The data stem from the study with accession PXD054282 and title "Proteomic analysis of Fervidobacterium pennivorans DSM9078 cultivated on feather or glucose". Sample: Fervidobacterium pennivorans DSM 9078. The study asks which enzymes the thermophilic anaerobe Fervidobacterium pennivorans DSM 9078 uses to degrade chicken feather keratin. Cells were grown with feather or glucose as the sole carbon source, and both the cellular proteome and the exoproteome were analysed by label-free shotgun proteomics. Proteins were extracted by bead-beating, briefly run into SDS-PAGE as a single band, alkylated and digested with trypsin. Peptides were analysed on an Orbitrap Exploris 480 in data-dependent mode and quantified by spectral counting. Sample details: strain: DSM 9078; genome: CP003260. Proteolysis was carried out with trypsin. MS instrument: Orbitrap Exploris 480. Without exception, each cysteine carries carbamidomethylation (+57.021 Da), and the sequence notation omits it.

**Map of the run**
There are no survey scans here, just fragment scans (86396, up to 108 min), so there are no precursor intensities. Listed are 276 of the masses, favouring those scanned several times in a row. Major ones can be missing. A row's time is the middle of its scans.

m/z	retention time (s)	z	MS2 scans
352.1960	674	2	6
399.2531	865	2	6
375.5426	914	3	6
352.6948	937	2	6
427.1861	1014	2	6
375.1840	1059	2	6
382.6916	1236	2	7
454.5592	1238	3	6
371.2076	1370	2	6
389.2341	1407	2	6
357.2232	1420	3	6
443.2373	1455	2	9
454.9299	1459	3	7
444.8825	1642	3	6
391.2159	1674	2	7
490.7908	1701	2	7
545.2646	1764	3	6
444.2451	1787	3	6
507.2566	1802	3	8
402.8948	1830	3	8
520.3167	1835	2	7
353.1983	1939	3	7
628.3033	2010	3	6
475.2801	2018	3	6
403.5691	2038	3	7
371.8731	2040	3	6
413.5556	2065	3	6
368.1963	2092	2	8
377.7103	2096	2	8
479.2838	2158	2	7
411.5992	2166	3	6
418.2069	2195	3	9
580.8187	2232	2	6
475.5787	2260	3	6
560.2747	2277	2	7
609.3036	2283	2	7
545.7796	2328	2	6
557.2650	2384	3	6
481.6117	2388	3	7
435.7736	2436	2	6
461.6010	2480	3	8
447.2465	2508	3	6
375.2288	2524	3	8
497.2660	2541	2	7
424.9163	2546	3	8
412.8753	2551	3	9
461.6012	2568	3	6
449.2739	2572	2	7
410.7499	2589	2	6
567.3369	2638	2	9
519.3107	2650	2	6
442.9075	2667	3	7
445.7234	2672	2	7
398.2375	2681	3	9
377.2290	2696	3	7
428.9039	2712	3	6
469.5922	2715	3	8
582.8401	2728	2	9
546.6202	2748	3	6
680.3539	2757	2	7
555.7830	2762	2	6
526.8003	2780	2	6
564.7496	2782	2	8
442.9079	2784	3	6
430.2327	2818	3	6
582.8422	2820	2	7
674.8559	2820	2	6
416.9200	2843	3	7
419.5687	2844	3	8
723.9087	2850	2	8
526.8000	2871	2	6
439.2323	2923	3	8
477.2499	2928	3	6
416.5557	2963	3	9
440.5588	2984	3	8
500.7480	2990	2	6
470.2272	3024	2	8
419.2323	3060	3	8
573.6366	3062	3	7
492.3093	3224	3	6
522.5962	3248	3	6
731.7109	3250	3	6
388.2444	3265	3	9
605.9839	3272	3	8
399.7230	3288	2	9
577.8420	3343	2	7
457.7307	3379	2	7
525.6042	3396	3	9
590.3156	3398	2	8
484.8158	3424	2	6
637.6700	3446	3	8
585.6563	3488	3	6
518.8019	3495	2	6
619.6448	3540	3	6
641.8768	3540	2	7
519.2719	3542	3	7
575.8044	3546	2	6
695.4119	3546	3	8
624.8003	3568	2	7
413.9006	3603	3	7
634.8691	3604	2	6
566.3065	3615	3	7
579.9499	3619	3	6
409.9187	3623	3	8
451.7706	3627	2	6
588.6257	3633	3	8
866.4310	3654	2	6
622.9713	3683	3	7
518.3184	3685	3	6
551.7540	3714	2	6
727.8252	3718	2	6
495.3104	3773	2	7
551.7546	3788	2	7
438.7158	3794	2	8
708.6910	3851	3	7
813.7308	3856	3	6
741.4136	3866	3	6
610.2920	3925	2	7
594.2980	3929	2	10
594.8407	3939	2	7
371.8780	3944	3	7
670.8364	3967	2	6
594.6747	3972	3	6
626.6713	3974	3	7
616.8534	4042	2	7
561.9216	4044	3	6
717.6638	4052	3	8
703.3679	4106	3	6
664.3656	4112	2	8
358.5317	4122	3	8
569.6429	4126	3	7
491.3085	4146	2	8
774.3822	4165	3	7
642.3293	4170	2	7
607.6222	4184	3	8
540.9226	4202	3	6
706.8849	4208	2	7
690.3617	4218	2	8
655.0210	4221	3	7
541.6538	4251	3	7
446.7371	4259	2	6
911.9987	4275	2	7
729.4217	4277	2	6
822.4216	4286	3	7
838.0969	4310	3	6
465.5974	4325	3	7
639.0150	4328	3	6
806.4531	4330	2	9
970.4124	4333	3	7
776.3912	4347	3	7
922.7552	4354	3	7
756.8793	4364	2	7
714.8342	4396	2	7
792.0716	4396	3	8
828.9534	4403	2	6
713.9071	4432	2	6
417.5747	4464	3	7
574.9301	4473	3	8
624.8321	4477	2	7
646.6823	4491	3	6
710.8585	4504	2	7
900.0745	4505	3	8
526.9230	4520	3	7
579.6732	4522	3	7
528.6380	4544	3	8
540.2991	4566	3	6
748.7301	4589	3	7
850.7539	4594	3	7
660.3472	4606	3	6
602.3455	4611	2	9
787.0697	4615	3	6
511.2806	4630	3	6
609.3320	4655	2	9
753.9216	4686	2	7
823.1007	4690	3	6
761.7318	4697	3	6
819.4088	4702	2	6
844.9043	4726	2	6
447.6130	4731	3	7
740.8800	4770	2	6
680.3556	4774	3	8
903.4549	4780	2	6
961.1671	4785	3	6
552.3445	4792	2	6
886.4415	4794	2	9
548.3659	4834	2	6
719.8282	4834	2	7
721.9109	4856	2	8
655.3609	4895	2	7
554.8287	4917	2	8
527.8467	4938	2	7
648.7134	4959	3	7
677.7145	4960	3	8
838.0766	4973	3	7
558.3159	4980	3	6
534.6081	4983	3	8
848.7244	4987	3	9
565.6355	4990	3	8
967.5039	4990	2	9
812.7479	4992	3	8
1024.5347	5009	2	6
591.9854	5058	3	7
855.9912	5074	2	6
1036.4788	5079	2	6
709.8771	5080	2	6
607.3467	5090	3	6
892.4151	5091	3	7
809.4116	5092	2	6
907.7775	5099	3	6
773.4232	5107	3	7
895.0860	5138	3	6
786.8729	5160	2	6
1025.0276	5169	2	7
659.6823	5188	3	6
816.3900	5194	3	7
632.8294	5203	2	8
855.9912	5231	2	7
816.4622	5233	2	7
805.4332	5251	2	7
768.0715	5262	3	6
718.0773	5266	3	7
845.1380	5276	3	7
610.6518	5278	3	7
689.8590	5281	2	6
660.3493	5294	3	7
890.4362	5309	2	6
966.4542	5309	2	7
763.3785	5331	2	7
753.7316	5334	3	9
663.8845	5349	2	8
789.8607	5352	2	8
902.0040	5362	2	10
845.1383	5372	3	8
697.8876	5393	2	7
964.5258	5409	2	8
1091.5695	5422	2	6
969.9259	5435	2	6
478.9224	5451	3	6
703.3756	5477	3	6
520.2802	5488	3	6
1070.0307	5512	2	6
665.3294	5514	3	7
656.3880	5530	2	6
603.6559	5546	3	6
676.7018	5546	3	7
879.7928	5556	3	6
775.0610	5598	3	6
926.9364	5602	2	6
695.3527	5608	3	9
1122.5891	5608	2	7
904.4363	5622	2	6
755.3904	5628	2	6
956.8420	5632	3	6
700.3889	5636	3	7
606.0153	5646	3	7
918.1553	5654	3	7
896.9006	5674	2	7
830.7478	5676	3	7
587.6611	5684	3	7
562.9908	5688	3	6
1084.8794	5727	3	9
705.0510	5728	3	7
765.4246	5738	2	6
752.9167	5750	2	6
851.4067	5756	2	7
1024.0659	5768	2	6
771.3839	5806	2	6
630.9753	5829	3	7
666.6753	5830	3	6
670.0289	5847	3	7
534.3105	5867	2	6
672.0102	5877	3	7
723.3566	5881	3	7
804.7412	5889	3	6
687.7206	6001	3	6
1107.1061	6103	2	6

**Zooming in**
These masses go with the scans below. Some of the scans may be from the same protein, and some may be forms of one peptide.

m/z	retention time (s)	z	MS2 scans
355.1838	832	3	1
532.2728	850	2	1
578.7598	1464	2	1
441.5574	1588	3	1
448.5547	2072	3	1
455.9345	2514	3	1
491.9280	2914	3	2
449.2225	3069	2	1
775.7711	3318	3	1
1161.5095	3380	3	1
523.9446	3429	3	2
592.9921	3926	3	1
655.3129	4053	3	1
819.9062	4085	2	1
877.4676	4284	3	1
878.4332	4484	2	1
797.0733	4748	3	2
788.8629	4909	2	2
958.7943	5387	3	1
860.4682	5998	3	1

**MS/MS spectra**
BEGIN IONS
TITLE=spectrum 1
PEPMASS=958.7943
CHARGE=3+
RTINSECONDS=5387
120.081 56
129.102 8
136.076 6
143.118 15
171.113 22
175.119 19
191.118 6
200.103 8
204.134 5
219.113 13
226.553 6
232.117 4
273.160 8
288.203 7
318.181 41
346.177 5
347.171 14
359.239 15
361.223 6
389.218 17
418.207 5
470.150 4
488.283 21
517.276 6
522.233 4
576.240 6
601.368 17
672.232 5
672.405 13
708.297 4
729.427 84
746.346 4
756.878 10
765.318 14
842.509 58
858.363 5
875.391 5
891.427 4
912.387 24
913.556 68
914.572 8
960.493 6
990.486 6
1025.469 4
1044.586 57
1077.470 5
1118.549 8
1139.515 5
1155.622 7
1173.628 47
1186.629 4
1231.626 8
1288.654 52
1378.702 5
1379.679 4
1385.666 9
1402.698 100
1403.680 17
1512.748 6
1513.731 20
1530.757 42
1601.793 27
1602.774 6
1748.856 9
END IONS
Peak annotations:
204.134,y2
522.233,y5
708.297,y7
765.318,y8
912.387,y9
1025.469,y10
1139.515,y11
891.427,b8
990.486,b9
1118.549,b10
1231.626,b11
1378.702,b12
129.102,y1-18
120.081,imm. F
136.076,imm. Y
What it could be:
- KLEEYNGGVQLFVEENIFGGECSAGK | 0.90
Source protein: Fe-S oxidoreductase (Ferpe_1198, H9UCP3)

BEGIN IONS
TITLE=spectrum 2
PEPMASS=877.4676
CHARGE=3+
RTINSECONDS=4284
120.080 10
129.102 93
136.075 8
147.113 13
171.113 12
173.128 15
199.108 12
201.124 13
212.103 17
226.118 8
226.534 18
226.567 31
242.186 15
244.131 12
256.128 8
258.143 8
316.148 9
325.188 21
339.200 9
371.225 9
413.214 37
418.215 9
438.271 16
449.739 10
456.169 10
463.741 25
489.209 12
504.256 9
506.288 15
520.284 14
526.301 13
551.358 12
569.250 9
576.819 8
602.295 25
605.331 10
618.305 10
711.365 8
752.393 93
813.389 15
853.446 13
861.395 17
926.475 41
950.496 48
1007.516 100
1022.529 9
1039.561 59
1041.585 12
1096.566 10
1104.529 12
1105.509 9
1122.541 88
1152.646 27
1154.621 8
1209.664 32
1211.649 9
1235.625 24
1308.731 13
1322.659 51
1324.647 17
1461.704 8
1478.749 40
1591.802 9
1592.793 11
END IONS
Peak annotations:
147.113,y1
413.214,y3
526.301,y4
752.393,y6
853.446,y7
950.496,y8
1007.516,y9
504.256,y9^2
1122.541,y10
1235.625,y11
1322.659,y12
711.365,y13^2
1478.749,y14
242.186,b2
371.225,b3
602.295,b5
813.389,b7
926.475,b8
463.741,b8^2
1039.561,b9
520.284,b9^2
1152.646,b10
576.819,b10^2
1209.664,b11
605.331,b11^2
1308.731,b12
129.102,y1-18
258.143,y2-18
418.215,y7-18^2
1104.529,y10-18
1105.509,y10-17
1022.529,b9-17
171.113,int. IG
173.128,int. SL-28
199.108,int. PT
201.124,int. SL
212.103,int. PN
226.118,int. GVS-18
244.131,int. GVS
256.128,int. GPT
316.148,int. SLD
325.188,int. PNL
438.271,int. PNLL
489.209,int. KEAC
551.358,int. PNLLI
What it could be:
- LKEACPNLLIGVSLDGPTPEIHEK | 0.99
Source protein: Fe-S oxidoreductase (Ferpe_1198, H9UCP3)

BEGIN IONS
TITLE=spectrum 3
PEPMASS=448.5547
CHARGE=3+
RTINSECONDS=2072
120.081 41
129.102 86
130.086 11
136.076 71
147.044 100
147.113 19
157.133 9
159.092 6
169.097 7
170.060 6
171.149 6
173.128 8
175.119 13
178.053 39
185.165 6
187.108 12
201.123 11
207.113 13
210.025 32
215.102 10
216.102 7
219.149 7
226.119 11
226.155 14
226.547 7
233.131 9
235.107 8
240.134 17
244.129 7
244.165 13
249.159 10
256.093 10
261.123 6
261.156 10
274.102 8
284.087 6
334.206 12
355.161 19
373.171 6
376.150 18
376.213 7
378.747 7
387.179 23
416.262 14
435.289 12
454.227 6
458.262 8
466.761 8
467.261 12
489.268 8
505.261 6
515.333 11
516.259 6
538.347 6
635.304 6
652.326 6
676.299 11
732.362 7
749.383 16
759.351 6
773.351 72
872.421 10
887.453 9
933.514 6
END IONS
Peak annotations:
175.119,y1
676.299,y5
773.351,y6
387.179,y6^2
872.421,y7
215.102,b2
373.171,b4
355.161,b4-18
454.227,b5-18
187.108,a2
244.129,a3
256.093,int. DGT-18
274.102,int. DGT
120.081,imm. F
What it could be:
- VDGTVVPCGHFR | 0.99
Source protein: Fe-S oxidoreductase (Ferpe_1198, H9UCP3)

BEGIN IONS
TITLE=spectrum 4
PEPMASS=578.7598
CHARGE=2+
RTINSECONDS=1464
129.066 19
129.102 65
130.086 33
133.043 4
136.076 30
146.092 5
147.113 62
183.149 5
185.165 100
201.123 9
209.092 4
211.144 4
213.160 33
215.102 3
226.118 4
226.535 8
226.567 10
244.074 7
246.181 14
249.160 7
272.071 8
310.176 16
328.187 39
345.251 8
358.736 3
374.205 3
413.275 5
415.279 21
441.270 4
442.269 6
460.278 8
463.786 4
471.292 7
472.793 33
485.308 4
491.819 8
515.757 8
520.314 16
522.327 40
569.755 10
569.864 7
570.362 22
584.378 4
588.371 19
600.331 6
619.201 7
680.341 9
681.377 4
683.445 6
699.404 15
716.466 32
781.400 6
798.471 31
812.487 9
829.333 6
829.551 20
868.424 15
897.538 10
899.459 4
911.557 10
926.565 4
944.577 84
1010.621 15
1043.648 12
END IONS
Peak annotations:
147.113,y1
310.176,y2
520.314,y4
680.341,y5
868.424,y7
129.102,y1-18
130.086,y1-17
272.071,b2-17
619.201,b5-18
829.333,b7-18
569.755,prec-18^2
374.205,int. PLY
133.043,imm. C(cam)
136.076,imm. Y
What it could be:
- QCSTCPLYK | 0.99
Source protein: Fe-S oxidoreductase (Ferpe_1198, H9UCP3)
Another precursor seems to contribute: IVDIKKDVVK/2 at m/z 578.87, with b2 213.160, y2 246.181, b3 328.187, y3 345.251, b4 441.270, y4 460.278, y5 588.371, y6 716.466, b7 812.487, y7 829.551, b8 911.557, y8 944.577, b9 1010.621, y9 1043.648

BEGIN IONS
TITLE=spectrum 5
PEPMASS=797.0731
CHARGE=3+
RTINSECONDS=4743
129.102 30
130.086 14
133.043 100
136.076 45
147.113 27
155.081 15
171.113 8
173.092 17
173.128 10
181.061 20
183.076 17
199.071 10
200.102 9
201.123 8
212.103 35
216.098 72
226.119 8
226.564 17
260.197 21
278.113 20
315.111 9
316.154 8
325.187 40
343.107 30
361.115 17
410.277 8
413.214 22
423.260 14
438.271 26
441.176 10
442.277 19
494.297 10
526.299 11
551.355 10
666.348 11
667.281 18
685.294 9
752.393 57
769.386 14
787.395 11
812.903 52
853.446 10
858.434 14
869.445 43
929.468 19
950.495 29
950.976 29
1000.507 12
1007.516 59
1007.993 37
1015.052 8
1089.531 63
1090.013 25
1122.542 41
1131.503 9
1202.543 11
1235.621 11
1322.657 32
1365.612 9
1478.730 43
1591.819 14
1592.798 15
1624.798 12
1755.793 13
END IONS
Compared with scan 2, this peptide measures about 241.18 Da lighter. Recurring here: that scan's y4, y6, y7, y8, y9, y10, y11 and y12. Moved by the same mass: scan 2's b5 to 361.115 (b3 here), b8 to 685.294 (b6 here).
Peak annotations:
147.113,y1
413.214,y3
526.299,y4
752.393,y6
853.446,y7
950.495,y8
1007.516,y9
1122.542,y10
1235.621,y11
1322.657,y12
1591.819,y15
1015.052,y19^2
361.115,b3
685.294,b6
129.102,y1-18
130.086,y1-17
183.076,b2-18
343.107,b3-18
667.281,b6-18
173.092,a2
325.187,int. PNL
438.271,int. PNLL
551.355,int. PNLLI
133.043,imm. C(cam)
What it could be:
- EACPNLLIGVSLDGPTPEIHEK | 0.99
Source protein: Fe-S oxidoreductase (Ferpe_1198, H9UCP3)

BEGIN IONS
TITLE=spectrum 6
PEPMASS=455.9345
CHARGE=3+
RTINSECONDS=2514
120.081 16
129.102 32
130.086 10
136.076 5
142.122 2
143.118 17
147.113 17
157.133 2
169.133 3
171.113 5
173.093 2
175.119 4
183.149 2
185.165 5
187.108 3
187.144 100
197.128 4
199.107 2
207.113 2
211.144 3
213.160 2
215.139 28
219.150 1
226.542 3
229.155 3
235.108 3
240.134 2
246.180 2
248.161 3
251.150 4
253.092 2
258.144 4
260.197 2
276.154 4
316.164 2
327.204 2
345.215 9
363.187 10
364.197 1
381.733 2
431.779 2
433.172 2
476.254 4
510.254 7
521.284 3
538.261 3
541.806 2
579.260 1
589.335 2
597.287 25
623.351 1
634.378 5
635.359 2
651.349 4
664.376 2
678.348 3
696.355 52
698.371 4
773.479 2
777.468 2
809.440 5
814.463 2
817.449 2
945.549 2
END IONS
Peak annotations:
147.113,y1
248.161,y2
345.215,y3
476.254,y4
589.335,y5
817.449,y7
945.549,y8
541.806,y9^2
171.113,b2
664.376,b6
777.468,b7
129.102,y1-18
130.086,y1-17
327.204,y3-18
143.118,a2
What it could be:
- GLLHKDLLMPTK | 0.99
Source protein: Fe-S oxidoreductase (Ferpe_1198, H9UCP3)
Another precursor seems to contribute: TLVSFSEK/2 at m/z 455.75, with b2 215.139, y2 276.154, y3 363.187, y4 510.254, y5 597.287, y6 696.355, y7 809.440

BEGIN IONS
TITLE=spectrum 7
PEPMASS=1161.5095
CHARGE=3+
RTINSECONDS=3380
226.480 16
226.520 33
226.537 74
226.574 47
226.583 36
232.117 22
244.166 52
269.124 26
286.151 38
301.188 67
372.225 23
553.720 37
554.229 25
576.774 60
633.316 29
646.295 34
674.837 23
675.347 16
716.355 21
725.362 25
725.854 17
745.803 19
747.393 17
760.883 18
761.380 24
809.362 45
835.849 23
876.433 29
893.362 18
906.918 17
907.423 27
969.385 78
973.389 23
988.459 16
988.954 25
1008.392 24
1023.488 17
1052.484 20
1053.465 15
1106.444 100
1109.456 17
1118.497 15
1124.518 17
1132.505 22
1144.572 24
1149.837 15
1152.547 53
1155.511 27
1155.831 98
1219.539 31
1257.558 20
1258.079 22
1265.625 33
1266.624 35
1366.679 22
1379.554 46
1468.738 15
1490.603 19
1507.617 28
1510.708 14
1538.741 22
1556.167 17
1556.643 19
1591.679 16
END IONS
Peak annotations:
244.166,y2
301.188,y3
372.225,y4
646.295,y6
809.362,y7
969.385,y8
1106.444,y9
553.720,y9^2
1219.539,y10
1379.554,y11
1507.617,y12
835.849,y13^2
1008.392,y16^2
1109.456,y18^2
1118.497,y27^3
286.151,b2
747.393,b6
876.433,b7
1023.488,b8
1152.547,b9
576.774,b9^2
1265.625,b10
633.316,b10^2
1366.679,b11
1538.741,b13
906.918,b15^2
988.459,b16^2
1052.484,b17^2
1132.505,b18^2
1257.558,b20^2
1556.167,b24^2
1591.679,b25^2
1490.603,y12-17
745.803,y12-17^2
269.124,b2-17
674.837,b11-18^2
725.362,b12-18^2
725.854,b12-17^2
760.883,b13-18^2
761.380,b13-17^2
1155.511,prec-18^3
1155.831,prec-17^3
907.423,b15^2+i
988.954,b16^2+i
1266.624,b10+i
What it could be:
- ERPHNIEFEITTACNYQCIHCYCNAGPK | 0.99
Source protein: Fe-S oxidoreductase (Ferpe_1198, H9UCP3)

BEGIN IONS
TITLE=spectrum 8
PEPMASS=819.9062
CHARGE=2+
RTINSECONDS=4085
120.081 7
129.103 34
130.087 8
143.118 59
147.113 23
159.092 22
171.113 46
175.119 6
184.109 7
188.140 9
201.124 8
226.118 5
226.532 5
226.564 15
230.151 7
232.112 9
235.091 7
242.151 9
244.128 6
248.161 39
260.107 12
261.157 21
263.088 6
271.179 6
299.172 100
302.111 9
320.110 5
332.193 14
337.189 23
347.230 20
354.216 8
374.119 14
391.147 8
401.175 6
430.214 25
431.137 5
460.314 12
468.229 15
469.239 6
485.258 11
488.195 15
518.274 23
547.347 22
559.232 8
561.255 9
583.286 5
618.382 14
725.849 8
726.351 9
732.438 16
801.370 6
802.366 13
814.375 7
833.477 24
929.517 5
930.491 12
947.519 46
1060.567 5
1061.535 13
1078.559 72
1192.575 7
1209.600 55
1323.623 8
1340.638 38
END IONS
Peak annotations:
147.113,y1
248.161,y2
347.230,y3
460.314,y4
547.347,y5
618.382,y6
833.477,y8
947.519,y9
1078.559,y10
1209.600,y11
1340.638,y12
171.113,b2
299.172,b3
430.214,b4
561.255,b5
129.103,y1-18
130.087,y1-17
230.151,y2-18
930.491,y9-17
1061.535,y10-17
1192.575,y11-17
1323.623,y12-17
725.849,y13-18^2
143.118,a2
271.179,a3
201.124,int. SL
232.112,int. QM-28
242.151,int. LQ
260.107,int. QM
263.088,int. MM
391.147,int. QMM
726.351,y13-18^2+i
What it could be:
- GLQMMMNTNASLVTK | 0.99
Source protein: Fe-S oxidoreductase (Ferpe_1198, H9UCP3)

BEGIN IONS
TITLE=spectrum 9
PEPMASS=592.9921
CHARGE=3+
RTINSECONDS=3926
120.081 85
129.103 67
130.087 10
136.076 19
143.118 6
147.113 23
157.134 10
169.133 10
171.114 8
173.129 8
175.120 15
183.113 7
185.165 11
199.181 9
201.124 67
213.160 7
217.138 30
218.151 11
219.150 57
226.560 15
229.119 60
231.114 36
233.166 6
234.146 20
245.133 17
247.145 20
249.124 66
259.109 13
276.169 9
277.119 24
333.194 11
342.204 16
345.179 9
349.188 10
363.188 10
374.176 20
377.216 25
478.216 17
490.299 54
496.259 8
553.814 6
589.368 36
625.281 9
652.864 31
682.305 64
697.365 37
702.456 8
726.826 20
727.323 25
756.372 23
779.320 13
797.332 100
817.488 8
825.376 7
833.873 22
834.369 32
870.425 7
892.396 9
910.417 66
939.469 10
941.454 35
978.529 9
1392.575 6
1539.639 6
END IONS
Peak annotations:
147.113,y1
218.151,y2
978.529,y8
553.814,y9^2
652.864,y11^2
229.119,b2
342.204,b3
129.103,y1-18
130.087,y1-17
201.124,a2
136.076,imm. Y
What it could be:
- DLLMPTKEQIQYVAK | 0.99
Source protein: Fe-S oxidoreductase (Ferpe_1198, H9UCP3)

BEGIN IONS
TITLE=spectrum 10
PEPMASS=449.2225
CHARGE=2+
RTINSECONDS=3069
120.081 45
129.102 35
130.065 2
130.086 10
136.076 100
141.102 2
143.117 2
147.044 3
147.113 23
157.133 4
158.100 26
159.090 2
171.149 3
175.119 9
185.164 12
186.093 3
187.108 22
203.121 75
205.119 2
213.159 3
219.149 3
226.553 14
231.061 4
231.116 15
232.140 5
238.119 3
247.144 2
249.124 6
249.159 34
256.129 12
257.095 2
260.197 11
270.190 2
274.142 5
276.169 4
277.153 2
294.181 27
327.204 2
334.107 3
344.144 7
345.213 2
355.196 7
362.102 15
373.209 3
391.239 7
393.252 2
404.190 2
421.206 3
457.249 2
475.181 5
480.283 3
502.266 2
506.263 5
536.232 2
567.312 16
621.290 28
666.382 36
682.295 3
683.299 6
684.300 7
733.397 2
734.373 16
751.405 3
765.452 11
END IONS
Peak annotations:
147.113,y1
260.197,y2
391.239,y3
506.263,y4
621.290,y5
734.373,y6
277.153,b2
129.102,y1-18
130.086,y1-17
249.159,a2
344.144,int. IDD
362.102,int. DDM
475.181,int. IDDM
136.076,imm. Y
What it could be:
- YIDDMLK | 0.99
Source protein: Fe-S oxidoreductase (Ferpe_1198, H9UCP3)
Another precursor seems to contribute: MVVSSVFK/2 at m/z 448.75, with b2 231.116, y2 294.181, y3 393.252, y4 480.283, y5 567.312, y6 666.382, y7 765.452

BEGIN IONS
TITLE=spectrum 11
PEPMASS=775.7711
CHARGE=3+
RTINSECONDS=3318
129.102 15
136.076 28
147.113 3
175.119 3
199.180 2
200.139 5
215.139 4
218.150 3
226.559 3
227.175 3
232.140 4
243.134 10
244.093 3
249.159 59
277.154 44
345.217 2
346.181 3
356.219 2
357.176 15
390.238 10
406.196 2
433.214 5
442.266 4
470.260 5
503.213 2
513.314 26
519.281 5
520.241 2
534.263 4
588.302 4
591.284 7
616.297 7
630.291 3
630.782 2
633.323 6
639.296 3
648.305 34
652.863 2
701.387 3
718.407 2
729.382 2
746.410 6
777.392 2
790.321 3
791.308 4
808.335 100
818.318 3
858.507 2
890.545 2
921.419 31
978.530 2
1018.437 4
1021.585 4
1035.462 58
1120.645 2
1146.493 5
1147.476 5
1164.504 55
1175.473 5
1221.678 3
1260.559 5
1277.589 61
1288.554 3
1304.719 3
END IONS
Against scan 9, this peptide measures about 548.34 Da heavier. Recurring here: that scan's y1, y2, y8 and y11^2. Shifted by that mass: that scan's b3 to 890.545 (b8 here).
Peak annotations:
147.113,y1
218.150,y2
978.530,y8
1304.719,y11
652.863,y11^2
890.545,b8
1021.585,b9
129.102,y1-18
200.139,y2-18
136.076,imm. Y
What it could be:
- GLLHKDLLMPTKEQIQYVAK | 0.90
Source protein: Fe-S oxidoreductase (Ferpe_1198, H9UCP3)

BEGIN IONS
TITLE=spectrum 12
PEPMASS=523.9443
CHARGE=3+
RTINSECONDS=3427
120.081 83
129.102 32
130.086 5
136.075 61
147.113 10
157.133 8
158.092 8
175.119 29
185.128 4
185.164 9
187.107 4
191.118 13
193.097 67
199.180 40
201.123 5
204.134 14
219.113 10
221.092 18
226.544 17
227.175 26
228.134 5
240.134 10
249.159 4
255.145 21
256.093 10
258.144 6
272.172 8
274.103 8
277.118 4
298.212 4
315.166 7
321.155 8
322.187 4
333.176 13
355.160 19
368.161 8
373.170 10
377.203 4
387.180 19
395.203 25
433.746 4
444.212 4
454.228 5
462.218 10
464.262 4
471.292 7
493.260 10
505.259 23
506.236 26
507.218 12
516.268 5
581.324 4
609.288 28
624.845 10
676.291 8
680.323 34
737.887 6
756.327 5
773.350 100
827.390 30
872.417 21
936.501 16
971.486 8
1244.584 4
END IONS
Relative to scan 3, this peptide measures about 226.17 Da heavier. The peaks in common include scan 3's y1, y5, y6, y6^2 and y7.
Peak annotations:
175.119,y1
322.187,y2
516.268,y4
676.291,y5
773.350,y6
387.180,y6^2
872.417,y7
971.486,y8
1244.584,y11
227.175,b2
158.092,y1-17
756.327,y6-17
581.324,b6-18
199.180,a2
240.134,int. GTV-18
256.093,int. DGT-18
258.144,int. GTV
274.103,int. DGT
373.170,int. VDGT
120.081,imm. F
What it could be:
- ILVDGTVVPCGHFR | 0.99
Source protein: Fe-S oxidoreductase (Ferpe_1198, H9UCP3)

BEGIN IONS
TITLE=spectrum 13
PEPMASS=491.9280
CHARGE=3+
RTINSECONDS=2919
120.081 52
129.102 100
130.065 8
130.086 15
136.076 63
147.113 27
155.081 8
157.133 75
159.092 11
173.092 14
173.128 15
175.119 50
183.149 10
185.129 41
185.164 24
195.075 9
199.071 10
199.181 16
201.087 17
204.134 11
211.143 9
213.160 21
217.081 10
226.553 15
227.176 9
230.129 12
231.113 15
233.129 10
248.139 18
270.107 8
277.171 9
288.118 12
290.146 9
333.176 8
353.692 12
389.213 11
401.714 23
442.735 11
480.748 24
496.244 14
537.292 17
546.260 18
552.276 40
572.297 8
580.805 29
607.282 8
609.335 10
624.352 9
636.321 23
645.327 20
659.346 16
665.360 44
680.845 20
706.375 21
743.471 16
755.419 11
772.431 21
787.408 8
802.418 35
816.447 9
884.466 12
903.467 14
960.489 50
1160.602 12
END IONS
Peak annotations:
175.119,y1
290.146,y2
389.213,y3
552.276,y4
665.360,y5
802.418,y6
401.714,y6^2
903.467,y7
960.489,y8
480.748,y8^2
537.292,y9^2
1160.602,y10
580.805,y10^2
645.327,y11^2
680.845,y12^2
185.129,b2
572.297,y10-17^2
636.321,y11-18^2
157.133,a2
173.092,int. AE-28
199.071,int. ES-18
201.087,int. AE
217.081,int. ES
270.107,int. AES-18
288.118,int. AES
136.076,imm. Y
What it could be:
- LAESLGTHLYVDR | 0.99
Source protein: Fe-S oxidoreductase (Ferpe_1198, H9UCP3)

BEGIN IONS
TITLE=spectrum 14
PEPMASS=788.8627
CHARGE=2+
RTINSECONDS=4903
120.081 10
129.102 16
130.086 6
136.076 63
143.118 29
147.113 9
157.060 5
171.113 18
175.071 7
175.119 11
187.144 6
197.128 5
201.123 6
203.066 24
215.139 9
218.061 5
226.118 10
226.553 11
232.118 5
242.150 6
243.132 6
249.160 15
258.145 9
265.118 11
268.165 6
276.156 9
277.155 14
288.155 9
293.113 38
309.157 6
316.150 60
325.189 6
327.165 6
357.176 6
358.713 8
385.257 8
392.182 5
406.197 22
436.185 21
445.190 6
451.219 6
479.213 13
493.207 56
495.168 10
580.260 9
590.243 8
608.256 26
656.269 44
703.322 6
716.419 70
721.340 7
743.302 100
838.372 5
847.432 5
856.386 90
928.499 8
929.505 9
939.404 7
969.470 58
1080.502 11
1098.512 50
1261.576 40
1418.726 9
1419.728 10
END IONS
Peak annotations:
147.113,y1
276.156,y2
436.185,y3
493.207,y4
656.269,y5
743.302,y6
856.386,y7
969.470,y8
1098.512,y9
1261.576,y10
203.066,b2
316.150,b3
479.213,b4
608.256,b5
721.340,b6
129.102,y1-18
130.086,y1-17
258.145,y2-18
838.372,y7-18
1080.502,y9-18
590.243,b5-18
175.071,a2
288.155,a3
451.219,a4
580.260,a5
201.123,int. LS
215.139,int. EI-28
218.061,int. GC
243.132,int. EI
249.160,int. IY-28
265.118,int. YE-28
277.155,int. IY
293.113,int. YE
392.182,int. DIY
406.197,int. IYE
136.076,imm. Y
What it could be:
- SDIYEILSYGCEK | 0.99
Source protein: Fe-S oxidoreductase (Ferpe_1198, H9UCP3)
Another precursor seems to contribute: GIATLLENMPQTYPDPPHPIR/3 at m/z 787.41, with b2 171.113, y1 175.119, b3 242.150, y3 385.257, y6 716.419, y8 928.499

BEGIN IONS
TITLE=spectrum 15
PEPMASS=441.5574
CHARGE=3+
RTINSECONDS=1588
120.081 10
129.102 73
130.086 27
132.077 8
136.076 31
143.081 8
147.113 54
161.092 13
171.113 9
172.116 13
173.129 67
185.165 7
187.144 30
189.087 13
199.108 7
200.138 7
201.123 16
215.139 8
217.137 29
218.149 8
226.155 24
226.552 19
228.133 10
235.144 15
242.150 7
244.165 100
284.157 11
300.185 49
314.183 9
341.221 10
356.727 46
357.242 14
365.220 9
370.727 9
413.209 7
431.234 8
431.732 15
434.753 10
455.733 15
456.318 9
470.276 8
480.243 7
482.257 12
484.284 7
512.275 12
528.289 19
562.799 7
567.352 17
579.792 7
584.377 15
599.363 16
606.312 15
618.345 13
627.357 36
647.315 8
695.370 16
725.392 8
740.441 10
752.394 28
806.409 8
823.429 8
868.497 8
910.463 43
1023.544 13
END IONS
Peak annotations:
147.113,y1
752.394,y6
201.123,b2
129.102,y1-18
130.086,y1-17
173.129,a2
What it could be:
- SLDGPTPEIHEK | 0.55
- anything else | 0.45
Source protein: Fe-S oxidoreductase (Ferpe_1198, H9UCP3), if the peptide is right

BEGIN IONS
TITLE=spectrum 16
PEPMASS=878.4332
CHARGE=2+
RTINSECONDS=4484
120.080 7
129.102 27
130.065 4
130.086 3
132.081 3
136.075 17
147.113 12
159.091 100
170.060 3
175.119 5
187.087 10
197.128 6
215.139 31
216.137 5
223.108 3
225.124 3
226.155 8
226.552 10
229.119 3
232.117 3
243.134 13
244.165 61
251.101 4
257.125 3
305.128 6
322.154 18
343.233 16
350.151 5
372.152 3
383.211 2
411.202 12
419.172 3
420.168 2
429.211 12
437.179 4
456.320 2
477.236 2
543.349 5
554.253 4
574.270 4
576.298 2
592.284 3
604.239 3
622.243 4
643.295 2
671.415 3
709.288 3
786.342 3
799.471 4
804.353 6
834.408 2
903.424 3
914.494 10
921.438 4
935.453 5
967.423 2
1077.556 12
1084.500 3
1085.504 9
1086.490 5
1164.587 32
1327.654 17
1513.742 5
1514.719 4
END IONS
Peak annotations:
147.113,y1
244.165,y2
343.233,y3
456.320,y4
543.349,y5
671.415,y6
799.471,y7
914.494,y8
1077.556,y9
1164.587,y10
1327.654,y11
1513.742,y12
243.134,b2
429.211,b3
592.284,b4
129.102,y1-18
130.086,y1-17
226.155,y2-18
225.124,b2-18
411.202,b3-18
574.270,b4-18
215.139,a2
197.128,int. VP
223.108,int. YS-28
251.101,int. YS
257.125,int. QQ
322.154,int. WY-28
350.151,int. WY
372.152,int. DQQ
419.172,int. WYS-18
437.179,int. WYS
136.075,imm. Y
159.091,imm. W
What it could be:
- EIWYSYDQQSIVPK | 0.99
Source protein: Fe-S oxidoreductase (Ferpe_1198, H9UCP3)

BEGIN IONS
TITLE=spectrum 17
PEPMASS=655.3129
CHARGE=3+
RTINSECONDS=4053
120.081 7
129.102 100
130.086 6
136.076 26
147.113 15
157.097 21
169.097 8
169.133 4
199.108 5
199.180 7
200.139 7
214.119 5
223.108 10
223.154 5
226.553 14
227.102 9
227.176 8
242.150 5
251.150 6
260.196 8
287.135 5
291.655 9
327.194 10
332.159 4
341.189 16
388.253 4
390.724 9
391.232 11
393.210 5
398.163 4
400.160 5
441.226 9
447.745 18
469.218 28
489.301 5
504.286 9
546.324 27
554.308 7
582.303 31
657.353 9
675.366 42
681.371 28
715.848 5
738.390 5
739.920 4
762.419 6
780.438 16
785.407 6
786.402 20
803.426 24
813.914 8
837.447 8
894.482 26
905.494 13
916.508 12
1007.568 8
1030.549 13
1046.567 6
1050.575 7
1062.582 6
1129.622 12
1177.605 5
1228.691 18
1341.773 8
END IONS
Peak annotations:
147.113,y1
391.232,y3
762.419,y6
1046.567,y9
1177.605,y10
129.102,y1-18
130.086,y1-17
223.108,a2
120.081,imm. F
136.076,imm. Y
What it could be:
- YSPEFYMGNINEKPFK | 0.90
Source protein: Fe-S oxidoreductase (Ferpe_1198, H9UCP3)

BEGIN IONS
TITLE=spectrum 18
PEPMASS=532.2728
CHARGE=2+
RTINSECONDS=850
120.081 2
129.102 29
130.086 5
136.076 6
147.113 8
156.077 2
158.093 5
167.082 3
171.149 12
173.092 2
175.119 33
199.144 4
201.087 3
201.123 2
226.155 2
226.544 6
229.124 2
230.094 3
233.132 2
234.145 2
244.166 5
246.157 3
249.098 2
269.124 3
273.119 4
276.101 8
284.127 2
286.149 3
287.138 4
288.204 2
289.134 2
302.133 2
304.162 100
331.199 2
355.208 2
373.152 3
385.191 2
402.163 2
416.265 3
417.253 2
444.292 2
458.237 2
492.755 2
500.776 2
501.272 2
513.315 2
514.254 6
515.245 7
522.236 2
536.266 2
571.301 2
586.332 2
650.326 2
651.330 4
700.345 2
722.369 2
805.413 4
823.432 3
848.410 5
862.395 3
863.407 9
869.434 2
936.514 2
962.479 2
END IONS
Peak annotations:
175.119,y1
304.162,y2
848.410,y7
158.093,y1-17
286.149,y2-18
287.138,y2-17
201.123,int. LS
What it could be:
- SKNELSTER | 0.50
- KSEGSNLGGSK | 0.15
- anything else | 0.35
Another sequence also explains some of the peaks.
Source protein: Fe-S oxidoreductase (Ferpe_1198, H9UCP3), if the peptide is right

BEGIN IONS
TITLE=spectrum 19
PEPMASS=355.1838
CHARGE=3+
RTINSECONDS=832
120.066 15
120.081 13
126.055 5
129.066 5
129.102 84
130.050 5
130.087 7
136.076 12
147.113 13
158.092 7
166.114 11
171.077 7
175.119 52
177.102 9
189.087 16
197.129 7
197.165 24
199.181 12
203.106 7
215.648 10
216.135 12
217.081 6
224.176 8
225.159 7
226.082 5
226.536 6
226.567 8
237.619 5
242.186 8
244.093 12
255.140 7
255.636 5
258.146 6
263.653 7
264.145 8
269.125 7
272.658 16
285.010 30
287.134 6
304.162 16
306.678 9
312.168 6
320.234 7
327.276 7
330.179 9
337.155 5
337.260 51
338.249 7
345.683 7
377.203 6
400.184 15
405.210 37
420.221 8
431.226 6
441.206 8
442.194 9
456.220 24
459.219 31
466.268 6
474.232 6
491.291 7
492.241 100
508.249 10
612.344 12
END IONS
Peak annotations:
175.119,y1
304.162,y2
405.210,y3
203.106,y3^2
492.241,y4
216.135,b2
330.179,b3
459.219,b4
158.092,y1-17
287.134,y2-17
474.232,y4-18
237.619,y4-18^2
312.168,b3-18
441.206,b4-18
442.194,b4-17
431.226,a4
What it could be:
- SKNELSTER | 0.99
Source protein: Fe-S oxidoreductase (Ferpe_1198, H9UCP3)

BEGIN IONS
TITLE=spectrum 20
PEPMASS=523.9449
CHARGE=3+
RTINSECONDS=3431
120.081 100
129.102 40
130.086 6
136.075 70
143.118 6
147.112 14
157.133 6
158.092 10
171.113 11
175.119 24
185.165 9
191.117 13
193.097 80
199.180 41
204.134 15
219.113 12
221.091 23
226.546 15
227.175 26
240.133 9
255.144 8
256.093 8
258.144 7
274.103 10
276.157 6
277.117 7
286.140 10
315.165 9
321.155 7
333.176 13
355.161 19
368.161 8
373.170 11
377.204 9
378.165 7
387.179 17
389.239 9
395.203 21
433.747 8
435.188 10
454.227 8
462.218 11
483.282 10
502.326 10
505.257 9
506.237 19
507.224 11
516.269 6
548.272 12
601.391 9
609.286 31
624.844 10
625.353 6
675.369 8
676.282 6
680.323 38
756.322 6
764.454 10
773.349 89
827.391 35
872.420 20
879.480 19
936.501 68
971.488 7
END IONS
The same precursor as scan 12 and at about the same time. Recurring here: that scan's b2, y1, y4, y6, y6^2, y7 and y8.
Peak annotations:
175.119,y1
516.269,y4
773.349,y6
387.179,y6^2
872.420,y7
971.488,y8
227.175,b2
158.092,y1-17
756.322,y6-17
199.180,a2
240.133,int. GTV-18
256.093,int. DGT-18
258.144,int. GTV
274.103,int. DGT
373.170,int. VDGT
120.081,imm. F
What it could be:
- ILVDGTVVPCGHFR | 0.90
Source protein: Fe-S oxidoreductase (Ferpe_1198, H9UCP3)

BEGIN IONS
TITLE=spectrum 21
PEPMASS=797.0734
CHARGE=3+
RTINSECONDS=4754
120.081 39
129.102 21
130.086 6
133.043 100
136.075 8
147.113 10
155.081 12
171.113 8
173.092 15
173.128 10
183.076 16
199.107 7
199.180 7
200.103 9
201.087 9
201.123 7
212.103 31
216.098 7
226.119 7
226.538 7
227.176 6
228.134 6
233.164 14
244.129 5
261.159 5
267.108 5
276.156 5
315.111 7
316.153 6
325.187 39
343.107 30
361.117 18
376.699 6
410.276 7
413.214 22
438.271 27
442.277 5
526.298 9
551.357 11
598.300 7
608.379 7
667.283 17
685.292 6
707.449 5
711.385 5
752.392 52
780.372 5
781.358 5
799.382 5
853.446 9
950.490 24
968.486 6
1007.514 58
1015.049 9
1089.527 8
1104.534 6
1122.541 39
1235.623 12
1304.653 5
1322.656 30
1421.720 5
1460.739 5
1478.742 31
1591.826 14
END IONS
The same precursor as scan 5 and at about the same time. The peaks in common include scan 5's y7, y8, y9, y10, y11, y12, y15 and y19^2.
Peak annotations:
147.113,y1
276.156,y2
413.214,y3
526.298,y4
752.392,y6
376.699,y6^2
853.446,y7
950.490,y8
1007.514,y9
1122.541,y10
1235.623,y11
1322.656,y12
1421.720,y13
1478.742,y14
1591.826,y15
1015.049,y19^2
201.087,b2
361.117,b3
685.292,b6
968.486,b9
129.102,y1-18
130.086,y1-17
1104.534,y10-18
1304.653,y12-18
1460.739,y14-18
183.076,b2-18
343.107,b3-18
667.283,b6-18
780.372,b7-18
781.358,b7-17
173.092,a2
155.081,int. GP
171.113,int. IG
173.128,int. SL-28
199.107,int. PT
199.180,int. LL-28
201.123,int. SL
212.103,int. PN
226.119,int. GVS-18
227.176,int. LL
228.134,int. NL
244.129,int. GVS
267.108,int. HE
325.187,int. PNL
438.271,int. PNLL
551.357,int. PNLLI
608.379,int. PNLLIG
133.043,imm. C(cam)
What it could be:
- EACPNLLIGVSLDGPTPEIHEK | 0.99
Source protein: Fe-S oxidoreductase (Ferpe_1198, H9UCP3)

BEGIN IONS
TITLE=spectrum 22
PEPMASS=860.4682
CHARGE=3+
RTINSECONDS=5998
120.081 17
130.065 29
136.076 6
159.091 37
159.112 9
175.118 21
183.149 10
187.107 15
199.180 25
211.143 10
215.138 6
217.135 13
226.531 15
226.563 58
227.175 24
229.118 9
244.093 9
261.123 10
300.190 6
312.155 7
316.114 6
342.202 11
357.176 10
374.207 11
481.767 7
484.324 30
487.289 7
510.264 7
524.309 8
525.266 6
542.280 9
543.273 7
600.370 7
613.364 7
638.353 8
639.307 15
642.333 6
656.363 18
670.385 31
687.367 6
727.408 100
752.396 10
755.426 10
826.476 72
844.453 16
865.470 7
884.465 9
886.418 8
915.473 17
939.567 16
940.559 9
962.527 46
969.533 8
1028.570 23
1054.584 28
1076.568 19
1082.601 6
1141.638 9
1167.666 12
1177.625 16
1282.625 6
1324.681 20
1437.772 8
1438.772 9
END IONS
Peak annotations:
175.118,y1
484.324,y4
613.364,y5
670.385,y6
727.408,y7
826.476,y8
939.567,y9
1054.584,y10
1167.666,y11
962.527,y18^2
187.107,b2
300.190,b3
543.273,b5
656.363,b6
755.426,b7
884.465,b8
525.266,b5-18
638.353,b6-18
1282.625,b12-17
159.112,a2
183.149,int. PL-28
199.180,int. LL-28
211.143,int. PL
227.175,int. LL
229.118,int. ID
244.093,int. DQ
342.202,int. LVE
357.176,int. IDQ
What it could be:
- SVIDQLVETNAELLDIVGGEPLVR | 0.85
- anything else | 0.15

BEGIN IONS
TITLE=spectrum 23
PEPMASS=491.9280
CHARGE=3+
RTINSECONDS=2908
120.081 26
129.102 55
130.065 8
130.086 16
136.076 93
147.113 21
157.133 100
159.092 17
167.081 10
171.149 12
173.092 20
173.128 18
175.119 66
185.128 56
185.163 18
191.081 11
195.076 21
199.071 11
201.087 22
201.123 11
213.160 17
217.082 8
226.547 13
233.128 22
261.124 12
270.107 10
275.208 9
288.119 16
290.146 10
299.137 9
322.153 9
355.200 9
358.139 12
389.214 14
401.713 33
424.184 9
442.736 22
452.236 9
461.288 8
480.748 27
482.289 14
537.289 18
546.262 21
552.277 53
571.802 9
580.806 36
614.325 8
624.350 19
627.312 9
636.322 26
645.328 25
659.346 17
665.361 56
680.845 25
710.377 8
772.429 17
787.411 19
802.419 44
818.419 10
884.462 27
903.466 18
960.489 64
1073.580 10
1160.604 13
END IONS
Same precursor as scan 13 and at about the same time. The peaks in common include that scan's y7, y8, y8^2, y9^2, y10, y10^2, y11^2 and y12^2.
Peak annotations:
175.119,y1
290.146,y2
389.214,y3
552.277,y4
665.361,y5
802.419,y6
401.713,y6^2
903.466,y7
452.236,y7^2
960.489,y8
480.748,y8^2
1073.580,y9
537.289,y9^2
1160.604,y10
580.806,y10^2
645.328,y11^2
680.845,y12^2
185.128,b2
571.802,y10-18^2
636.322,y11-18^2
157.133,a2
173.092,int. AE-28
173.128,int. SL-28
199.071,int. ES-18
201.087,int. AE
201.123,int. SL
217.082,int. ES
270.107,int. AES-18
288.119,int. AES
136.076,imm. Y
What it could be:
- LAESLGTHLYVDR | 0.99
Source protein: Fe-S oxidoreductase (Ferpe_1198, H9UCP3)

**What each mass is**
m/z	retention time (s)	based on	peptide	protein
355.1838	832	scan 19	SKNELSTER	Fe-S oxidoreductase (H9UCP3)
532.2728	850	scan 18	SKNELSTER (only a guess)	Fe-S oxidoreductase (H9UCP3), if the peptide is right
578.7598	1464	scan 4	QCSTCPLYK	Fe-S oxidoreductase (H9UCP3)
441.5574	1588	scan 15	SLDGPTPEIHEK (uncertain)	Fe-S oxidoreductase (H9UCP3), if the peptide is right
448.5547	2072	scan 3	VDGTVVPCGHFR	Fe-S oxidoreductase (H9UCP3)
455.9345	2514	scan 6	GLLHKDLLMPTK	Fe-S oxidoreductase (H9UCP3)
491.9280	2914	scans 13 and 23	LAESLGTHLYVDR	Fe-S oxidoreductase (H9UCP3)
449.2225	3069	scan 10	YIDDMLK	Fe-S oxidoreductase (H9UCP3)
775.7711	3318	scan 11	GLLHKDLLMPTKEQIQYVAK	Fe-S oxidoreductase (H9UCP3)
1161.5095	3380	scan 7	ERPHNIEFEITTACNYQCIHCYCNAGPK	Fe-S oxidoreductase (H9UCP3)
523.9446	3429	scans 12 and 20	ILVDGTVVPCGHFR	Fe-S oxidoreductase (H9UCP3)
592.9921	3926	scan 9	DLLMPTKEQIQYVAK	Fe-S oxidoreductase (H9UCP3)
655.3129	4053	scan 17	YSPEFYMGNINEKPFK	Fe-S oxidoreductase (H9UCP3)
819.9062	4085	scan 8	GLQMMMNTNASLVTK	Fe-S oxidoreductase (H9UCP3)
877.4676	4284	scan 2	LKEACPNLLIGVSLDGPTPEIHEK	Fe-S oxidoreductase (H9UCP3)
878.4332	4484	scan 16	EIWYSYDQQSIVPK	Fe-S oxidoreductase (H9UCP3)
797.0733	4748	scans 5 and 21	EACPNLLIGVSLDGPTPEIHEK	Fe-S oxidoreductase (H9UCP3)
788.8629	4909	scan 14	SDIYEILSYGCEK	Fe-S oxidoreductase (H9UCP3)
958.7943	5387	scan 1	KLEEYNGGVQLFVEENIFGGECSAGK	Fe-S oxidoreductase (H9UCP3)
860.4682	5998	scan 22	SVIDQLVETNAELLDIVGGEPLVR	-

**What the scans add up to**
- Scans 1, 2, 3, 4, 5, 6, 7, 8, 9, 10, 11, 12, 13, 14, 16, 17, 19, 20, 21 and 23: 17 peptides of Fe-S oxidoreductase (Ferpe_1198, H9UCP3). These scans cover residues 4-40, 67-94, 100-123, 160-179, 186-231 and 236-288 of its 314 residues. Scans 15 and 18 may belong here too.